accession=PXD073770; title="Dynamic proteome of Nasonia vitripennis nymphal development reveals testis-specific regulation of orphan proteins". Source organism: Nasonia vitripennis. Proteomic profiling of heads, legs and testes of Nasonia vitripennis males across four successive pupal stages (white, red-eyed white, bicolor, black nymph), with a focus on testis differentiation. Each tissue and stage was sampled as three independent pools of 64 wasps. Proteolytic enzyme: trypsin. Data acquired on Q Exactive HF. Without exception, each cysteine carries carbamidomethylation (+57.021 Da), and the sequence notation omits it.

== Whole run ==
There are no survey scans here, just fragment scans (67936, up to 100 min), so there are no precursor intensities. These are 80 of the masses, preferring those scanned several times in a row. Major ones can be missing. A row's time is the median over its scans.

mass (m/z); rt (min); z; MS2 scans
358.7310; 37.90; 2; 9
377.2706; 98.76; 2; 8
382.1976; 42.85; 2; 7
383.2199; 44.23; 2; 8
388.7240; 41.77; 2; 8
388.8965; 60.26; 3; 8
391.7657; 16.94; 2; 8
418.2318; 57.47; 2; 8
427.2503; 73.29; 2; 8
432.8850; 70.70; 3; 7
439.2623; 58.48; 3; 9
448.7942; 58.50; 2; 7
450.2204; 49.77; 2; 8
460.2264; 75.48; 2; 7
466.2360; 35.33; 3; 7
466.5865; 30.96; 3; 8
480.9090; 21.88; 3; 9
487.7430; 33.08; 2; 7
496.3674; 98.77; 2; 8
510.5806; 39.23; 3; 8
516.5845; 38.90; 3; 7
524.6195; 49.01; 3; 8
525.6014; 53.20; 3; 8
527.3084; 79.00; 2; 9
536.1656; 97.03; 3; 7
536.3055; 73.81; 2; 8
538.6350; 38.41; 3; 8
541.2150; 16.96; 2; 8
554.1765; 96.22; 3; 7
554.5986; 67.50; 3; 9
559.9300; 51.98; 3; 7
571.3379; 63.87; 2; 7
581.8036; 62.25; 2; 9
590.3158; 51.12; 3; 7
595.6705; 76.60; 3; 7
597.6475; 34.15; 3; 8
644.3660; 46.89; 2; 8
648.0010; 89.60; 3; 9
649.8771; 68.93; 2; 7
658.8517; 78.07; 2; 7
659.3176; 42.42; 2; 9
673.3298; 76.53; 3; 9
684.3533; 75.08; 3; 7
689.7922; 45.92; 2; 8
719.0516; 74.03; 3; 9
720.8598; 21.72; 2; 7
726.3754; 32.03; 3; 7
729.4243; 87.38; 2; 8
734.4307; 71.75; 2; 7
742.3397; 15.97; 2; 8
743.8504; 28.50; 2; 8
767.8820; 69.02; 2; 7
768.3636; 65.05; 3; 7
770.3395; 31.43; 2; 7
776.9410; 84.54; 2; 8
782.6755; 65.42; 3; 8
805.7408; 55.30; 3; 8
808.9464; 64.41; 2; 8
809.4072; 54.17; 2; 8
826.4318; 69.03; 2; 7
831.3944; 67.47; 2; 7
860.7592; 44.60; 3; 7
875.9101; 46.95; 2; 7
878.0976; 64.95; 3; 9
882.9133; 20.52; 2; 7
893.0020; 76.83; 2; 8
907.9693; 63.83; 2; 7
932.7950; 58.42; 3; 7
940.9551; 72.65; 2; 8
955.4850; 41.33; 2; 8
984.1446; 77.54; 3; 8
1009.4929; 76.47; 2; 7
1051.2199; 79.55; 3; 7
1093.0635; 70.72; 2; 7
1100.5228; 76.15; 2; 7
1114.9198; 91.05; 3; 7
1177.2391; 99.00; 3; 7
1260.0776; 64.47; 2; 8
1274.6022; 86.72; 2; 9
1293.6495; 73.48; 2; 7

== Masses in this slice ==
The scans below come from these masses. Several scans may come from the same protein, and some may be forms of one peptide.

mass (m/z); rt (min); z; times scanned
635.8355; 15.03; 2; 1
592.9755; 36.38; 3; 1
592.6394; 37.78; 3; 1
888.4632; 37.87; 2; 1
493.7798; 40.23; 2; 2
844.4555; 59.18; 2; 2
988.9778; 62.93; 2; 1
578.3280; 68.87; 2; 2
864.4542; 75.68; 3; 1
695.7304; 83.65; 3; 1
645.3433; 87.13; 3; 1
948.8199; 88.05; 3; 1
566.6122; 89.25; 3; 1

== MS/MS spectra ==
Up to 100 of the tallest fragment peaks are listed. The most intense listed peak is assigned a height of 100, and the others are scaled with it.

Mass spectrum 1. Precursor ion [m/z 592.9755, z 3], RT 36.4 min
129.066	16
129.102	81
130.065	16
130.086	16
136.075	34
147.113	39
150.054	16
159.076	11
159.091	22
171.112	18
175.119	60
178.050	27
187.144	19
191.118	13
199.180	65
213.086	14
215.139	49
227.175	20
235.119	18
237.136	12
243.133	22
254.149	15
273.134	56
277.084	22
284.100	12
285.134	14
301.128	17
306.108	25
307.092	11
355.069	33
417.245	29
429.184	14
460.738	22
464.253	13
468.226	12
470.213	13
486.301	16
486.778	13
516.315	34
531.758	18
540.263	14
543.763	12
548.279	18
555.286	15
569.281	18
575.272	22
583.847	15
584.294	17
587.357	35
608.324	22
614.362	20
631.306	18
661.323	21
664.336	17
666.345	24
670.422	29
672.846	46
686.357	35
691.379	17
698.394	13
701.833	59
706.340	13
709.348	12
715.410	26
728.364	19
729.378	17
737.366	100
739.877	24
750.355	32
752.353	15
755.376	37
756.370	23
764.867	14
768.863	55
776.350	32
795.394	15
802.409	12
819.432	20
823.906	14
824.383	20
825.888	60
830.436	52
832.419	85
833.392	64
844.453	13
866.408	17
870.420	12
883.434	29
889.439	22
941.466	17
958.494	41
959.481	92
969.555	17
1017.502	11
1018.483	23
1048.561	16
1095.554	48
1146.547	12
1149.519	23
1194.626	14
Fragment assignments:
171.112,b2
175.119,y1
417.245,y3
470.213,internal-GQFH
516.315,y4
531.758,b10++
548.279,y10++
587.357,y5
631.306,b12++
666.345,y12++
715.410,y6
739.877,y13++
795.394,y14-NH3++
802.409,b7-NH3
819.432,b7
823.906,y15-NH3++
830.436,y7
832.419,y15++
941.466,y9-NH3
958.494,y9
1095.554,y10
1194.626,y11
Top candidate: IGQFHVHGADQAVIER
Assignment confidence: very strong, 99%
Source protein: Nesprin-1 (A0A7M7IQN9)
Likely interfering peptide: M(+15.99)ETPGVMEIDNDEKR, 3+, precursor 593.93. Ions: b2 277.084, y5 661.323, y6 776.350, y7 889.439, y8 1018.483, y9 1149.519

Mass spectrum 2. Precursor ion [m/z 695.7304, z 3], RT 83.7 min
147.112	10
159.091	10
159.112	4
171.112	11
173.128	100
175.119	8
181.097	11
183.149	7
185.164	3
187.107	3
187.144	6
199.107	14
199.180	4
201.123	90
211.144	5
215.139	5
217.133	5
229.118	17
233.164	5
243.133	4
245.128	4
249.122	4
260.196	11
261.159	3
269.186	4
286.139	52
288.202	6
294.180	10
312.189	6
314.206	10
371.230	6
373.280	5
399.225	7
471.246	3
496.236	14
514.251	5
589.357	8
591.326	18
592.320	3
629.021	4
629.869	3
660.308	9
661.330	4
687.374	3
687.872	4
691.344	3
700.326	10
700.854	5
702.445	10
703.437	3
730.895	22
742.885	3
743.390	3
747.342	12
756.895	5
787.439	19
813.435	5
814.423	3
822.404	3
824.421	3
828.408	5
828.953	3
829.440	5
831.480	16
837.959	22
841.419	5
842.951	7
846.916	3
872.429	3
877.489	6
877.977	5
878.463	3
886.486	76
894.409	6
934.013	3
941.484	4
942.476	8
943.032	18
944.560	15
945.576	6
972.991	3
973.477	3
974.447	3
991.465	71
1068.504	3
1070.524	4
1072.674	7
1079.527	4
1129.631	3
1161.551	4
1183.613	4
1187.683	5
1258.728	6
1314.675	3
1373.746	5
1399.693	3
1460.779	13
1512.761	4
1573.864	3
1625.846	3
Fragment assignments:
147.112,y1
171.112,internal-PT-CO
173.128,a2
181.097,internal-PT-H2O
183.149,internal-LP-CO
187.144,y3++
199.107,internal-PT
201.123,b2
211.144,internal-LP
215.139,internal-TI
243.133,internal-LE
260.196,y2
294.180,internal-LPT-H2O
312.189,internal-LPT
314.206,b3
371.230,internal-KLE
373.280,y3
399.225,internal-PTIS
514.251,internal-PTISD
589.357,y5
591.326,y16+++
629.021,y17+++
629.869,y11++
687.374,y12++
687.872,y12++ iso1
702.445,y6
730.895,y13++
787.439,y14++
828.953,y15-H2O++
829.440,y15-NH3++
831.480,y7
837.959,y15++
877.489,y16-H2O++
877.977,y16-NH3++
886.486,y16++
934.013,y17-H2O++
943.032,y17++
944.560,y8
1072.674,y9
1187.683,y10
1258.728,y11
1373.746,y12
1460.779,y13
1573.864,y14
Top candidate: SILPTISDADKLELSELLK
Assignment confidence: very strong, 99%
Source protein: Nesprin-1 (A0A7M7IQN9)

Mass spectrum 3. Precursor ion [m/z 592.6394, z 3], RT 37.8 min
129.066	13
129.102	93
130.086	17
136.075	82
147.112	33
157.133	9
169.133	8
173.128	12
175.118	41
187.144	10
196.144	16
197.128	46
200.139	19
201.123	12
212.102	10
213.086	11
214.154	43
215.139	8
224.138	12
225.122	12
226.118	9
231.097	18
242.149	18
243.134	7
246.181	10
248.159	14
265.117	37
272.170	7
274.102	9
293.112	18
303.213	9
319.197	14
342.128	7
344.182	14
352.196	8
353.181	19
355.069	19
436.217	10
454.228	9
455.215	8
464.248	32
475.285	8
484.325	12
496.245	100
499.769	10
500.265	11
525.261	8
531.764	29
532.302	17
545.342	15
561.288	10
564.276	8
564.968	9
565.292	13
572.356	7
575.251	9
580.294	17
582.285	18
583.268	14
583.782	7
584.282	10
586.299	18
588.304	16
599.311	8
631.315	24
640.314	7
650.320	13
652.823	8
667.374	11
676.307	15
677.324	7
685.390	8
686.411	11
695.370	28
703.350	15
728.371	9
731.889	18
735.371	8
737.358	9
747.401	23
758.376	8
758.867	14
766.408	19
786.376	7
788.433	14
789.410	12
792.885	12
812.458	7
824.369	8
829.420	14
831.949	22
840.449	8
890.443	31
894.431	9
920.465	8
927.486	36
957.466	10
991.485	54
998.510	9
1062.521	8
Fragment assignments:
175.118,y1
214.154,a2
224.138,b2-H2O
225.122,b2-NH3
242.149,b2
344.182,internal-TEL
352.196,b3-H2O
353.181,b3-NH3
454.228,b4-NH3
464.248,y8-CH4SO++
496.245,y8++
531.764,y9++
545.342,y4
575.251,internal-PM(+15.99)SDK
582.285,b5-H2O
583.268,b5-NH3
586.299,prec-H2O+++
588.304,y10++
652.823,y11++
695.370,b6-H2O
703.350,y12++
747.401,y6
758.376,y13-H2O++
758.867,y13-NH3++
766.408,b7-H2O
894.431,y7
927.486,y8-CH4SO
991.485,y8
1062.521,y9
Top candidate: QIQTELAPM(+15.99)SDKLER with an M+1 precursor
Assignment confidence: very strong, 99%
Source protein: Nesprin-1 (A0A7M7IQN9)

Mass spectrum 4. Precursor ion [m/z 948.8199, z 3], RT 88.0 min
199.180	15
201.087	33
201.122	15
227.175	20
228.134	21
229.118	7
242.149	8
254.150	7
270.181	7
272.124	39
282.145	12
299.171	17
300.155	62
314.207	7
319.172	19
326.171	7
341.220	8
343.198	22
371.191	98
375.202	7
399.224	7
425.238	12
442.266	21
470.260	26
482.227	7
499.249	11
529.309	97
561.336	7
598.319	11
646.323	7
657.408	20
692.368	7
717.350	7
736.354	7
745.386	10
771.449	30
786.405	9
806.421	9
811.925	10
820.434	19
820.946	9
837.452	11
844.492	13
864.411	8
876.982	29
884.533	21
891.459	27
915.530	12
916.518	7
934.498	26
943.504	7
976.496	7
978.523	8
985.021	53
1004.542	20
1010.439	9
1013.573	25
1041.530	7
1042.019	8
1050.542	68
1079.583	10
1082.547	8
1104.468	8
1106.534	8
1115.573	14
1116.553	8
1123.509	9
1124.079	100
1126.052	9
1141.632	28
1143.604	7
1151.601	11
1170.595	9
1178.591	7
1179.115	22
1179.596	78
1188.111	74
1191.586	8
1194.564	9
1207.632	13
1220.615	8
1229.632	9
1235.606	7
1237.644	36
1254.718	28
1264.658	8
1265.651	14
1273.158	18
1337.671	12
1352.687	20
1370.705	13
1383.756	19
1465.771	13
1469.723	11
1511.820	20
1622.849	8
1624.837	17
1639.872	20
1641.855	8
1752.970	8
Fragment assignments:
201.087,internal-AE
201.122,internal-DI-CO
228.134,internal-VQ
229.118,internal-DI
242.149,internal-IQ
272.124,internal-AEA
282.145,b3-H2O
299.171,internal-AVQ
300.155,b3
319.172,y3
343.198,a4
371.191,b4
375.202,internal-VQF
442.266,a5
470.260,b5
499.249,internal-IQQE
529.309,y5
598.319,b6
657.408,y6
745.386,b7
771.449,y7
811.925,y14-NH3++
820.434,y14++
876.982,y15++
884.533,y8
934.498,y16++
976.496,y17-NH3++
985.021,y17++
1013.573,y9
1041.530,y18-H2O++
1042.019,y18-NH3++
1050.542,y18++
1115.573,y19-NH3++
1124.079,y19++
1141.632,y10
1179.596,y20-NH3++
1188.111,y20++
1237.644,y21++
1254.718,y11
1264.658,y22-NH3++
1273.158,y22++
1337.671,y23++
1383.756,y12
1511.820,y13
1622.849,y14-NH3
1639.872,y14
1752.970,y15
Top candidate: VAEAVQFMTDIQQELQELNKPIGSR
Assignment confidence: very strong, 99%
Source protein: Nesprin-1 (A0A7M7IQN9)

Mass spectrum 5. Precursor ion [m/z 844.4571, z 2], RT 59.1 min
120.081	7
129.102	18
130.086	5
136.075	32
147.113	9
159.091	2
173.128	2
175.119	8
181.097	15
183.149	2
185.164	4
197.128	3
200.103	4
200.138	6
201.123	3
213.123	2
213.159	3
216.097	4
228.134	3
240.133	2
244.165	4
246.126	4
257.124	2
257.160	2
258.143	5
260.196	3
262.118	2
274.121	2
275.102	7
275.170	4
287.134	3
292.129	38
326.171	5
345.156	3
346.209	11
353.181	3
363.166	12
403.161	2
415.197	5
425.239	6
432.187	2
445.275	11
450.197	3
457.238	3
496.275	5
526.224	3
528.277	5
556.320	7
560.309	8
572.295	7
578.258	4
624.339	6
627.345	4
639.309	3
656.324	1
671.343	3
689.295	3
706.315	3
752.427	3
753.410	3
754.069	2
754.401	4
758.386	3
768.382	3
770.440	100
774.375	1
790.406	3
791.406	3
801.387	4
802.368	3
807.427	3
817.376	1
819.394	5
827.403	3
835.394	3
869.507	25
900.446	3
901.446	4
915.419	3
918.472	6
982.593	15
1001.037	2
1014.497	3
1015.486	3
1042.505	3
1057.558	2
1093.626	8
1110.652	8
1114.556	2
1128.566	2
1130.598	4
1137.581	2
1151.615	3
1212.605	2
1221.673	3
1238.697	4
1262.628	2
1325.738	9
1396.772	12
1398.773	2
Fragment assignments:
129.102,y1-H2O
130.086,y1-NH3
136.075,Y immonium
147.113,y1
185.164,internal-LV-CO
197.128,internal-VP
200.103,internal-QA
213.159,internal-LV
216.097,internal-SQ
257.124,internal-QQ
257.160,y2-H2O
258.143,y2-NH3
274.121,b2-H2O
275.102,b2-NH3
275.170,y2
287.134,internal-QAS
292.129,b2
326.171,internal-PID
345.156,b3-H2O
346.209,y3
363.166,b3
425.239,internal-VPID
432.187,b4-H2O
445.275,y4
450.197,b4
457.238,internal-SQQL
496.275,internal-PIDVA
560.309,y5
578.258,b5
689.295,b6-NH3
706.315,b6
752.427,y7-H2O
753.410,y7-NH3
754.401,y14-NH3++
770.440,y7
791.406,a7
801.387,b7-H2O
802.368,b7-NH3
819.394,b7
869.507,y8
901.446,b8-NH3
918.472,b8
982.593,y9
1093.626,y10-NH3
1110.652,y10
1221.673,y11-NH3
1238.697,y11
1325.738,y12
1396.772,y13
Top candidate: YQASQQLVPIDVAQK
Assignment confidence: very strong, 99%
Source protein: Nesprin-1 (A0A7M7IQN9)

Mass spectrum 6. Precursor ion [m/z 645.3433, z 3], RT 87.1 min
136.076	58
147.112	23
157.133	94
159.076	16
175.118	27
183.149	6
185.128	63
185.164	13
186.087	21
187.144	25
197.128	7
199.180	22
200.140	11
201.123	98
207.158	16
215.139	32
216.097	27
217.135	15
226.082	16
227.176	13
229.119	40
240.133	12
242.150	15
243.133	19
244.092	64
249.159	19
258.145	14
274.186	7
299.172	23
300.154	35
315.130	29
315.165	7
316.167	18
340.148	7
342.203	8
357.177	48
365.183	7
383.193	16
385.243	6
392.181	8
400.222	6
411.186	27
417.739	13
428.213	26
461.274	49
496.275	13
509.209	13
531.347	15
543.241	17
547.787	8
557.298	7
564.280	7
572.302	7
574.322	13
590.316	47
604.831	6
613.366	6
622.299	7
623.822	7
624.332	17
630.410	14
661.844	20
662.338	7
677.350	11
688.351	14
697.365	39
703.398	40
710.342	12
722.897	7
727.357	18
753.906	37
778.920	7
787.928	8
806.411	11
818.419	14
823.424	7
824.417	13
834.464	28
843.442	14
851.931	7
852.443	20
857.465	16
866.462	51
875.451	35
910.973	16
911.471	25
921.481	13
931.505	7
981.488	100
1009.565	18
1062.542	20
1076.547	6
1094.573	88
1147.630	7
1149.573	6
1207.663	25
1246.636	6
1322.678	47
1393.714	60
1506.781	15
Fragment assignments:
136.076,Y immonium
147.112,y1
157.133,a2
185.128,b2
186.087,internal-AN
199.180,internal-IL-CO
201.123,internal-DI-CO
215.139,internal-EL-CO
216.097,internal-NE-CO
226.082,internal-NE-H2O
227.176,internal-IL
229.119,internal-DI
243.133,internal-EL
244.092,internal-NE
258.145,y2-H2O
299.172,b3
300.154,internal-LAD
315.130,internal-ANE
315.165,internal-EGK
342.203,internal-DIL
357.177,internal-NEL
392.181,internal-LDY
400.222,a4
411.186,b4-NH3
428.213,b4
461.274,y4
547.787,y9++
572.302,y5-H2O
590.316,y5
661.844,y11++
688.351,y12-H2O++
697.365,y12++
703.398,y6
710.342,b7-NH3
727.357,b7
753.906,y13++
818.419,y14++
823.424,b8-NH3
866.462,y7
875.451,y15++
910.973,y16++
911.471,y16++ iso1
981.488,y8
1076.547,y9-H2O
1094.573,y9
1207.663,y10
1322.678,y11
1393.714,y12
1506.781,y13
Top candidate: LANELADILDYLEGKEK
Assignment confidence: very strong, 99%
Source protein: Nesprin-1 (A0A7M7IQN9)

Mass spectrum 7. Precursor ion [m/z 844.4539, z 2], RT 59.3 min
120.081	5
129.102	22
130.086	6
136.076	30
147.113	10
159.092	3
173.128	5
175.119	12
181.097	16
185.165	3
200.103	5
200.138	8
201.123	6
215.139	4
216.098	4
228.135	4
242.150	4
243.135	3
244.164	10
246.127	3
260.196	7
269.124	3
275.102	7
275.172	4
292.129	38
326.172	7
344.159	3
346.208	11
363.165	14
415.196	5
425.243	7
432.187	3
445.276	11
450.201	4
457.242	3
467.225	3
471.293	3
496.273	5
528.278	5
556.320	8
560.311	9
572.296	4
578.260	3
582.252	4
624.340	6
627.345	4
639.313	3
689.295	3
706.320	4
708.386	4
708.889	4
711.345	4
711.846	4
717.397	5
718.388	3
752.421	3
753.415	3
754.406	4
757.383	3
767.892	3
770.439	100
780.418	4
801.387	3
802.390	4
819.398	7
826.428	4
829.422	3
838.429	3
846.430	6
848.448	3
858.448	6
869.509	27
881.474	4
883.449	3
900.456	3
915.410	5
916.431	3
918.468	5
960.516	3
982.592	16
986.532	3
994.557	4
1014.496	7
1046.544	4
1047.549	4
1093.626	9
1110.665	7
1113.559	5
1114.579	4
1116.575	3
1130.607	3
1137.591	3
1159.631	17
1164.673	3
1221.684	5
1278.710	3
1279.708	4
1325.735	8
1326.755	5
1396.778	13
Same precursor as scan 5 and at about the same time. Shared peaks include that scan's y2, y3, y4, y7, y8, y9, y12 and y13.
Fragment assignments:
129.102,y1-H2O
130.086,y1-NH3
136.076,Y immonium
147.113,y1
200.103,internal-QA
216.098,internal-SQ
242.150,internal-QL
275.102,b2-NH3
275.172,y2
292.129,b2
326.172,internal-PID
346.208,y3
363.165,b3
415.196,internal-QASQ
432.187,b4-H2O
445.276,y4
450.201,b4
457.242,internal-SQQL
496.273,internal-PIDVA
578.260,b5
689.295,b6-NH3
706.320,b6
753.415,y7-NH3
754.406,y14-NH3++
770.439,y7
801.387,b7-H2O
819.398,b7
869.509,y8
900.456,b8-H2O
918.468,b8
982.592,y9
1093.626,y10-NH3
1221.684,y11-NH3
1325.735,y12
1396.778,y13
Top candidate: YQASQQLVPIDVAQK
Assignment confidence: very strong, 99%
Source protein: Nesprin-1 (A0A7M7IQN9)

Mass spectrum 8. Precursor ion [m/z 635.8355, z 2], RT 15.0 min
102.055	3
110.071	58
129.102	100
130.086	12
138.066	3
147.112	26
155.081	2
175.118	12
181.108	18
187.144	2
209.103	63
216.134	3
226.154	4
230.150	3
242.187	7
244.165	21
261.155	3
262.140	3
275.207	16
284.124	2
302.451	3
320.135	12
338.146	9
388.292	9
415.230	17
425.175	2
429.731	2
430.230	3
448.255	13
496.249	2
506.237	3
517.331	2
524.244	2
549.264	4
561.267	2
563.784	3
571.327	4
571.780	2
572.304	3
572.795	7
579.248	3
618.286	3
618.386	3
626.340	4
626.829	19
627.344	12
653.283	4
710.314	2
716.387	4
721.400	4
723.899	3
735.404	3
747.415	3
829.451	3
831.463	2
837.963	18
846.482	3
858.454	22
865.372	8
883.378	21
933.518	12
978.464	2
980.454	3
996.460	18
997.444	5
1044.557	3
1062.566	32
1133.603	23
Fragment assignments:
102.055,E immonium
110.071,H immonium
129.102,y1-H2O
130.086,y1-NH3
147.112,y1
181.108,a2
209.103,b2
242.187,internal-LK
275.207,y2
320.135,b3-H2O
338.146,b3
388.292,y3
415.230,y7-NH3++
425.175,b4
496.249,a5
506.237,b5-H2O
517.331,y4
524.244,b5
618.386,y5
626.829,prec-H2O++
653.283,b6
747.415,y6
829.451,y7-NH3
846.482,y7
865.372,b8-H2O
883.378,b8
933.518,y8
978.464,b9-H2O
996.460,b9
1044.557,y9-H2O
1062.566,y9
1133.603,y10
Top candidate: HAESVETELKK
Assignment confidence: very strong, 99%
Source protein: Nesprin-1 (A0A7M7IQN9)

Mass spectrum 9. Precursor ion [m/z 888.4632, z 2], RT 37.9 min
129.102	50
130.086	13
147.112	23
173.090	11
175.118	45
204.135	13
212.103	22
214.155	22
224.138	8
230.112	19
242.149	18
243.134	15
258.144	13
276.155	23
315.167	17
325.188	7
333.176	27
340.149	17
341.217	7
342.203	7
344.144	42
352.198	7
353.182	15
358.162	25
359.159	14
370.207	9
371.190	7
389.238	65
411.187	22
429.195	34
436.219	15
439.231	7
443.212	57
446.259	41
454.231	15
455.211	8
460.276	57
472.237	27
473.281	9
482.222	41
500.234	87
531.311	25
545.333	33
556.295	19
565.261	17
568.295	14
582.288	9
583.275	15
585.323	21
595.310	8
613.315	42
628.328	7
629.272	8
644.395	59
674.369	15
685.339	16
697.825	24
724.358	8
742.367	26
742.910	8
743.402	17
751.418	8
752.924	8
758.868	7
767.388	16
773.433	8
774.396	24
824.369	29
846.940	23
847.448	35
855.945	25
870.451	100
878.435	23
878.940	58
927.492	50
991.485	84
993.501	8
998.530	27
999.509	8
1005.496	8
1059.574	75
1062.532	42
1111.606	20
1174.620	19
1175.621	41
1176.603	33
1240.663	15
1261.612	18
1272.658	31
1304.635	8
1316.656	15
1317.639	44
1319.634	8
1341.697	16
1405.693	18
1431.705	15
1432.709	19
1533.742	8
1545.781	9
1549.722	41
Fragment assignments:
175.118,y1
214.155,a2
224.138,b2-H2O
242.149,b2
352.198,b3-H2O
353.182,b3-NH3
370.207,b3
454.231,b4-NH3
545.333,y4
582.288,b5-H2O
583.275,b5-NH3
758.868,y13-NH3++
767.388,y13++
855.945,prec-CH4SO++
878.940,prec-H2O++
927.492,y8-CH4SO
991.485,y8
1062.532,y9
1111.606,y10-CH4SO
1175.621,y10
1304.635,y11
1341.697,y12-CH4SO
1405.693,y12
1533.742,y13
Top candidate: QIQTELAPM(+15.99)SDKLER with an M+1 precursor
Assignment confidence: strong, 90%
Not ruled out: QIQTELAP(+15.99)MSDKLER with an M+1 precursor [very weak, 10%]
Source protein: Nesprin-1 (A0A7M7IQN9)

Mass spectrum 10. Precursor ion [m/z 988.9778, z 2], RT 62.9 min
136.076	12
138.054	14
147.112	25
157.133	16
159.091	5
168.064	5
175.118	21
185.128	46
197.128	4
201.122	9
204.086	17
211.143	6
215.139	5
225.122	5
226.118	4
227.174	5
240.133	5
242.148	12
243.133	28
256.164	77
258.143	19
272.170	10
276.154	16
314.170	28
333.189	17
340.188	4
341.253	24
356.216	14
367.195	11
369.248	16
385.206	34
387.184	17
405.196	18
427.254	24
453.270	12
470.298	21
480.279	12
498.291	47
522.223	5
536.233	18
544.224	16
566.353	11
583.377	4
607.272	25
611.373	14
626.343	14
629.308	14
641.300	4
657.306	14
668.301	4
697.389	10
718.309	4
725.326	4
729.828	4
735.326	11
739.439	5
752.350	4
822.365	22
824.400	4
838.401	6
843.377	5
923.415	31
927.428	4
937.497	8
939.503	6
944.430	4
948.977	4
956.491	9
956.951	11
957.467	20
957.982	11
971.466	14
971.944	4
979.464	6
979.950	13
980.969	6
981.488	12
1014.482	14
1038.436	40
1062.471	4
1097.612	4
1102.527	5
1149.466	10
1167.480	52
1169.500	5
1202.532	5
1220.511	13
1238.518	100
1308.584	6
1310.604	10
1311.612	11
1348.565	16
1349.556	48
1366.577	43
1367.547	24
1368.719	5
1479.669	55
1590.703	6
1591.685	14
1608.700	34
Fragment assignments:
147.112,y1
157.133,a2
185.128,b2
215.139,internal-LE-CO
225.122,internal-LE-H2O
242.148,internal-LQ
243.133,internal-LE
256.164,b3
258.143,y2-H2O
276.154,y2
314.170,internal-ALE
341.253,a4
356.216,internal-LEL
369.248,b4
385.206,internal-AALE
387.184,y3-H2O
405.196,y3
427.254,internal-ALEL
470.298,a5
480.279,b5-H2O
498.291,b5
536.233,y4
583.377,a6
607.272,y5
611.373,b6
718.309,y6-NH3
735.326,y6
739.439,b7
822.365,y7
923.415,y8
939.503,b9
1038.436,y9
1149.466,y10-H2O
1167.480,y10
1220.511,y11-H2O
1238.518,y11
1348.565,y12-H2O
1349.556,y12-NH3
1366.577,y12
1479.669,y13
1590.703,y14-H2O
1591.685,y14-NH3
1608.700,y14
Top candidate: LAALELQAEDTSQAMEEK
Assignment confidence: very strong, 99%
Source protein: Nesprin-1 (A0A7M7IQN9)

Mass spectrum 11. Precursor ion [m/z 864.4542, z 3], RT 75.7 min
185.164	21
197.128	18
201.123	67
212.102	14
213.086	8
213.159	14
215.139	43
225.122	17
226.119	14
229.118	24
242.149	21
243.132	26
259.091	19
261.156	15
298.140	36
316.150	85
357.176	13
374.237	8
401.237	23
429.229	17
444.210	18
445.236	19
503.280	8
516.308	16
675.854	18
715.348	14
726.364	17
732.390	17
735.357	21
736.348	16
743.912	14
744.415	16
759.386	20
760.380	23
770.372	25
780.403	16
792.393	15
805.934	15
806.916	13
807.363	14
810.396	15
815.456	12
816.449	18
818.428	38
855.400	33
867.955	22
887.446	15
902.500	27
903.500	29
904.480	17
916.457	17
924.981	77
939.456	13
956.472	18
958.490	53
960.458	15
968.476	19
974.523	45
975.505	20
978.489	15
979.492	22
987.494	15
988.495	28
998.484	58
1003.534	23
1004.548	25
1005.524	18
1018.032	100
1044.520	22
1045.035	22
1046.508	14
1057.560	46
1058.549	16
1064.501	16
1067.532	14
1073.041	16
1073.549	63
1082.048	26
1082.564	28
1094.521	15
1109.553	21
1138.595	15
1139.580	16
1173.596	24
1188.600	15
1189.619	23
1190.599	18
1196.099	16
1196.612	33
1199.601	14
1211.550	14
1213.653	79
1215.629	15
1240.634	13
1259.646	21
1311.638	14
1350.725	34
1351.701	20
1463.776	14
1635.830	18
Fragment assignments:
201.123,b2
229.118,internal-DL
242.149,internal-LQ
298.140,b3-H2O
316.150,b3
357.176,internal-DLQ
401.237,a4
429.229,b4
516.308,y4
675.854,y12++
726.364,b7-NH3
732.390,y13++
759.386,y6
818.428,y15++
867.955,y16++
887.446,y7
916.457,y17-NH3++
924.981,y17++
939.456,b9-NH3
958.490,y8
974.523,y18++
1018.032,y19++
1057.560,y9
1073.041,y20-H2O++
1073.549,y20-NH3++
1082.048,y20++
1138.595,y21++
1139.580,y10-NH3
1196.099,y22++
1196.612,y11-NH3
1213.653,y11
1350.725,y12
1463.776,y13
1635.830,y15
Top candidate: LSDLQSVNVGDLHGVVAQQDDLIR
Assignment confidence: very strong, 99%
Source protein: Nesprin-1 (A0A7M7IQN9)

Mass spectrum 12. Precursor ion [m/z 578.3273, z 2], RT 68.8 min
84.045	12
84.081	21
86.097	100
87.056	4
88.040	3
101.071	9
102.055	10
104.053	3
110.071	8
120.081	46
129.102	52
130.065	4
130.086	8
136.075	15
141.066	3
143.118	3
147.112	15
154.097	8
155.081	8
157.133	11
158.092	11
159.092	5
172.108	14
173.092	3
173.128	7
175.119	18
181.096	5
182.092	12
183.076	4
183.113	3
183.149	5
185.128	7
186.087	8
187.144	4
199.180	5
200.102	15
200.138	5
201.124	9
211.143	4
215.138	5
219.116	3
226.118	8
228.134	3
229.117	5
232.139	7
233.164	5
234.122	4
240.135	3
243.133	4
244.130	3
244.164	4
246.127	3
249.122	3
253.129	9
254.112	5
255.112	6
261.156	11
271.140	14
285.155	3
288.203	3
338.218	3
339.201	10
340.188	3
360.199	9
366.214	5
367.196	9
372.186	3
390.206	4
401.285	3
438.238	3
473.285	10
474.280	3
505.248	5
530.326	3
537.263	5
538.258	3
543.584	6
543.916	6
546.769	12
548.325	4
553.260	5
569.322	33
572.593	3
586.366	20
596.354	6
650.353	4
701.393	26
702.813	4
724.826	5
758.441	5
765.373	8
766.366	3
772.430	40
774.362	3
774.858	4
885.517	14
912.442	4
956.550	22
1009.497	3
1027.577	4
Fragment assignments:
84.045,Q-NH3 immonium
86.097,L/I immonium
88.040,D immonium
101.071,a1
157.133,internal-AL-CO
158.092,y1-NH3
172.108,a2
175.119,y1
182.092,b2-H2O
183.076,b2-NH3
185.128,internal-AL
186.087,internal-QG
200.102,b2
201.124,internal-DL-CO
229.117,internal-DL
232.139,y2
253.129,b3-H2O
254.112,b3-NH3
271.140,b3
360.199,y3
366.214,b4-H2O
367.196,b4-NH3
438.238,b5-NH3
473.285,y4
553.260,b6-NH3
569.322,prec-H2O++
586.366,y5
701.393,y6
772.430,y7
885.517,y8
956.550,y9
Top candidate: QAALADLLQGR
Assignment confidence: very strong, 99%
Source protein: Nesprin-1 (A0A7M7IQN9)
Likely interfering peptide: M(+15.99)PFDLFENK, 2+, precursor 578.77. Ions: y1 147.112, y2 261.156, y4 537.263, y5 650.353, y6 765.373, y7 912.442, y8 1009.497

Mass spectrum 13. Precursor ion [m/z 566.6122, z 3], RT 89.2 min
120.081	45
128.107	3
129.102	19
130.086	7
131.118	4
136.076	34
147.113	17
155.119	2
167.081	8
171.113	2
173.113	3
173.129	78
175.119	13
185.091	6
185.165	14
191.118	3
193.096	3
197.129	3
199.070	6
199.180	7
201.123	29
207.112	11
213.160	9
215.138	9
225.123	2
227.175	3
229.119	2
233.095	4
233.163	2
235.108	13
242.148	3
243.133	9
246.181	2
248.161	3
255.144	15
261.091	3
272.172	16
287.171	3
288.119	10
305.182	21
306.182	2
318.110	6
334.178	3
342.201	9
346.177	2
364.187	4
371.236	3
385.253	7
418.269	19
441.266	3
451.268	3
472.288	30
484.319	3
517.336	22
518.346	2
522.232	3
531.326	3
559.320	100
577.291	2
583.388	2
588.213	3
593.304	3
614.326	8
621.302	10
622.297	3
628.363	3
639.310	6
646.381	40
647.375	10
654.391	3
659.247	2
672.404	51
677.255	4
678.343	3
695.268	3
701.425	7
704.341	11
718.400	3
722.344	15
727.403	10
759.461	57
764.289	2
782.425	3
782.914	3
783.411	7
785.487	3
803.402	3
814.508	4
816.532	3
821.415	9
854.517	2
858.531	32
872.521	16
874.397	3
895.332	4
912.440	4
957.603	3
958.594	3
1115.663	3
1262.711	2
Fragment assignments:
120.081,F immonium
175.119,y1
233.095,a2
255.144,y2-NH3
261.091,b2
272.172,y2
288.119,internal-SEA
385.253,y3
472.288,y4
559.320,y5
654.391,y6-H2O
672.404,y6
677.255,b6-H2O
695.268,b6
785.487,y7
854.517,y8-H2O
872.521,y8
895.332,b8-H2O
Top candidate: EMFSEAMSLLSSLPR
Assignment confidence: very strong, 99%
Source protein: Nesprin-1 (A0A7M7IQN9)

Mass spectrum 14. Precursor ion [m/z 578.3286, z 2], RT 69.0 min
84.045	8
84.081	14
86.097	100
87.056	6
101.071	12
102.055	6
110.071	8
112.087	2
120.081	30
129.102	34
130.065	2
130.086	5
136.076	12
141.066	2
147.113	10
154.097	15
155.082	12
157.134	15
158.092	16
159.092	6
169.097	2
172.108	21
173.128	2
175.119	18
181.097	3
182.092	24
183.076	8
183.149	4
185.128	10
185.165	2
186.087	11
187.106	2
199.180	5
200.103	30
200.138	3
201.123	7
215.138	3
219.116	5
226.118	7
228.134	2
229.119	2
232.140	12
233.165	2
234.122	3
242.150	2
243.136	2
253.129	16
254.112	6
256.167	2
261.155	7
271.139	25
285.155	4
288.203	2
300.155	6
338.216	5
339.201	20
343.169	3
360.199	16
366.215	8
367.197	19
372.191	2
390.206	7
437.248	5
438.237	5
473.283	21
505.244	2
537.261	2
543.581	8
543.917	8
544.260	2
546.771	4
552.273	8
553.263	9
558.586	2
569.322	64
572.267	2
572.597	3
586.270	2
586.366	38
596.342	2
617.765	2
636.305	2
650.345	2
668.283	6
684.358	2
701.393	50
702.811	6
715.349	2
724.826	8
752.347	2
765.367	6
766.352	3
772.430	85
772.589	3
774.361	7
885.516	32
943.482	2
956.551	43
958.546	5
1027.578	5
Same precursor as scan 12 and at about the same time. The peaks in common include that scan's y2, y3, y4, y5, y6, y7, y8 and y9.
Fragment assignments:
84.045,Q-NH3 immonium
86.097,L/I immonium
101.071,a1
112.087,R-NH3 immonium
157.134,internal-AL-CO
158.092,y1-NH3
172.108,a2
175.119,y1
182.092,b2-H2O
183.076,b2-NH3
185.128,internal-AL
186.087,internal-QG
200.103,b2
201.123,internal-DL-CO
229.119,internal-DL
232.140,y2
242.150,internal-LQ
253.129,b3-H2O
254.112,b3-NH3
256.167,internal-AAL
271.139,b3
300.155,internal-LAD
343.169,y3-NH3
360.199,y3
366.215,b4-H2O
367.197,b4-NH3
437.248,b5-H2O
438.237,b5-NH3
473.283,y4
552.273,b6-H2O
553.263,b6-NH3
569.322,prec-H2O++
586.366,y5
701.393,y6
772.430,y7
885.516,y8
956.551,y9
Top candidate: QAALADLLQGR
Assignment confidence: very strong, 99%
Source protein: Nesprin-1 (A0A7M7IQN9)

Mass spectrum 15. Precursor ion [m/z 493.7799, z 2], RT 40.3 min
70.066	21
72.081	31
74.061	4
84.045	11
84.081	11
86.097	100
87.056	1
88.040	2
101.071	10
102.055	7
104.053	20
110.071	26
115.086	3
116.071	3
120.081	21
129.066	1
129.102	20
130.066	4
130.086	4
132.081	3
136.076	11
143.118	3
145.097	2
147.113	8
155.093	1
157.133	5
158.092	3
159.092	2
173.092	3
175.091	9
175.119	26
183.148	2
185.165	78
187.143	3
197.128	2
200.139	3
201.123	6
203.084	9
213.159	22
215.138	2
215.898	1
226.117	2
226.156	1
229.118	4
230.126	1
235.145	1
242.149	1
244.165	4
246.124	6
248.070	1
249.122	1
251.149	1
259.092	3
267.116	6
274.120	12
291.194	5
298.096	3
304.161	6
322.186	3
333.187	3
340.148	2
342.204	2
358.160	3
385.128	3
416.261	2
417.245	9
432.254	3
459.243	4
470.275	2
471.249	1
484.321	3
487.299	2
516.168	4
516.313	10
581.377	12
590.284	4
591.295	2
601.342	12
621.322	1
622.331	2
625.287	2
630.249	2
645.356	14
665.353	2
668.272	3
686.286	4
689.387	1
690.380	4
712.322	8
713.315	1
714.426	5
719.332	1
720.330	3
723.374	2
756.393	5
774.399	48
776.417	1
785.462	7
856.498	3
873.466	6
Fragment assignments:
72.081,V immonium
84.045,E-H2O immonium
86.097,L/I immonium
102.055,E immonium
158.092,y1-NH3
175.119,y1
185.165,a2
201.123,internal-VE-CO
213.159,b2
229.118,internal-VE
259.092,internal-EE
304.161,y2
340.148,internal-VEE-H2O
342.204,b3
358.160,internal-VEE
417.245,y3
471.249,b4
516.313,y4
645.356,y5
756.393,y6-H2O
774.399,y6
873.466,y7
Top candidate: LVEEVIER
Assignment confidence: very strong, 99%
Source protein: Nesprin-1 (A0A7M7IQN9)
Likely interfering peptide: HCSMLQEMHFR, 3+, precursor 492.55. Ions: b2 298.096, y2 322.186, b3 385.128, y3 459.243, b4 516.168, y4 590.284, y5 719.332

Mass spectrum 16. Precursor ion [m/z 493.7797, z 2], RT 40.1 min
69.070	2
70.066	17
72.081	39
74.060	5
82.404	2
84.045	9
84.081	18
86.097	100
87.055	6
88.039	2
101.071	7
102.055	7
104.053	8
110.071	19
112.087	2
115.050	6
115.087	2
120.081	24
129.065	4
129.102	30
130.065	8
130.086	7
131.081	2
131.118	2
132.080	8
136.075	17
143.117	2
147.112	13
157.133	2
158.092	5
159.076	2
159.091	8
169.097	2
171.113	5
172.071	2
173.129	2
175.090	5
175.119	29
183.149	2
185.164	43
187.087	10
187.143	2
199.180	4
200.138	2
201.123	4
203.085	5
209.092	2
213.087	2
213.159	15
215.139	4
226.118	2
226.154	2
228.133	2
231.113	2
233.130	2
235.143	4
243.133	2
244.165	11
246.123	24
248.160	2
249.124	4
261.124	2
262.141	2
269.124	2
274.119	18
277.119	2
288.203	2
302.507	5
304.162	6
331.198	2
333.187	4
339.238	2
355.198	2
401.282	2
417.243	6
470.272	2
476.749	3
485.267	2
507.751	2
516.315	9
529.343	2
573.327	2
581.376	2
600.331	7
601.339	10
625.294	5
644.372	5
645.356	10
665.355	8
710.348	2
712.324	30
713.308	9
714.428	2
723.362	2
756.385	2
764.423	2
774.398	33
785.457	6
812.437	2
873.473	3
Same precursor as scan 15 and at about the same time. The peaks in common include that scan's b2, y1, y2, y3, y4, y5, y6 and y7.
Fragment assignments:
72.081,V immonium
84.045,E-H2O immonium
86.097,L/I immonium
102.055,E immonium
112.087,R-NH3 immonium
158.092,y1-NH3
175.119,y1
185.164,a2
213.159,b2
304.162,y2
417.243,y3
485.267,prec-NH3++
516.315,y4
645.356,y5
756.385,y6-H2O
774.398,y6
812.437,b7
873.473,y7
Top candidate: LVEEVIER
Assignment confidence: very strong, 99%
Source protein: Nesprin-1 (A0A7M7IQN9)

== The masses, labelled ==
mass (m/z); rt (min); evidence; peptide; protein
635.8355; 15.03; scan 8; HAESVETELKK; Nesprin-1 (A0A7M7IQN9)
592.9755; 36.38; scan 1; IGQFHVHGADQAVIER; Nesprin-1 (A0A7M7IQN9)
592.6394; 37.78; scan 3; QIQTELAPM(+15.99)SDKLER with an M+1 precursor; Nesprin-1 (A0A7M7IQN9)
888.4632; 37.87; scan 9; QIQTELAPM(+15.99)SDKLER with an M+1 precursor (site uncertain); Nesprin-1 (A0A7M7IQN9)
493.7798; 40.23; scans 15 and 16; LVEEVIER; Nesprin-1 (A0A7M7IQN9)
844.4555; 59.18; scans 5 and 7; YQASQQLVPIDVAQK; Nesprin-1 (A0A7M7IQN9)
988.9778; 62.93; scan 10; LAALELQAEDTSQAMEEK; Nesprin-1 (A0A7M7IQN9)
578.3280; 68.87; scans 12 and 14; QAALADLLQGR; Nesprin-1 (A0A7M7IQN9)
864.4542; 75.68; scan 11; LSDLQSVNVGDLHGVVAQQDDLIR; Nesprin-1 (A0A7M7IQN9)
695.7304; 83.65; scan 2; SILPTISDADKLELSELLK; Nesprin-1 (A0A7M7IQN9)
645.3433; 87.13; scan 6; LANELADILDYLEGKEK; Nesprin-1 (A0A7M7IQN9)
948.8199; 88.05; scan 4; VAEAVQFMTDIQQELQELNKPIGSR; Nesprin-1 (A0A7M7IQN9)
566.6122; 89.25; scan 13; EMFSEAMSLLSSLPR; Nesprin-1 (A0A7M7IQN9)

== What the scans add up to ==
- Scans 1, 2, 3, 4, 5, 6, 7, 8, 9, 10, 11, 12, 13, 14, 15 and 16: 12 peptides of Nesprin-1 (A0A7M7IQN9). These scans cover residues 6761-6771, 6834-6852, 6886-6910, 6935-6958, 7083-7099, 7110-7120, 7154-7168, 7512-7519, 7531-7546, 7573-7605 and 7653-7667 of its 15739 residues.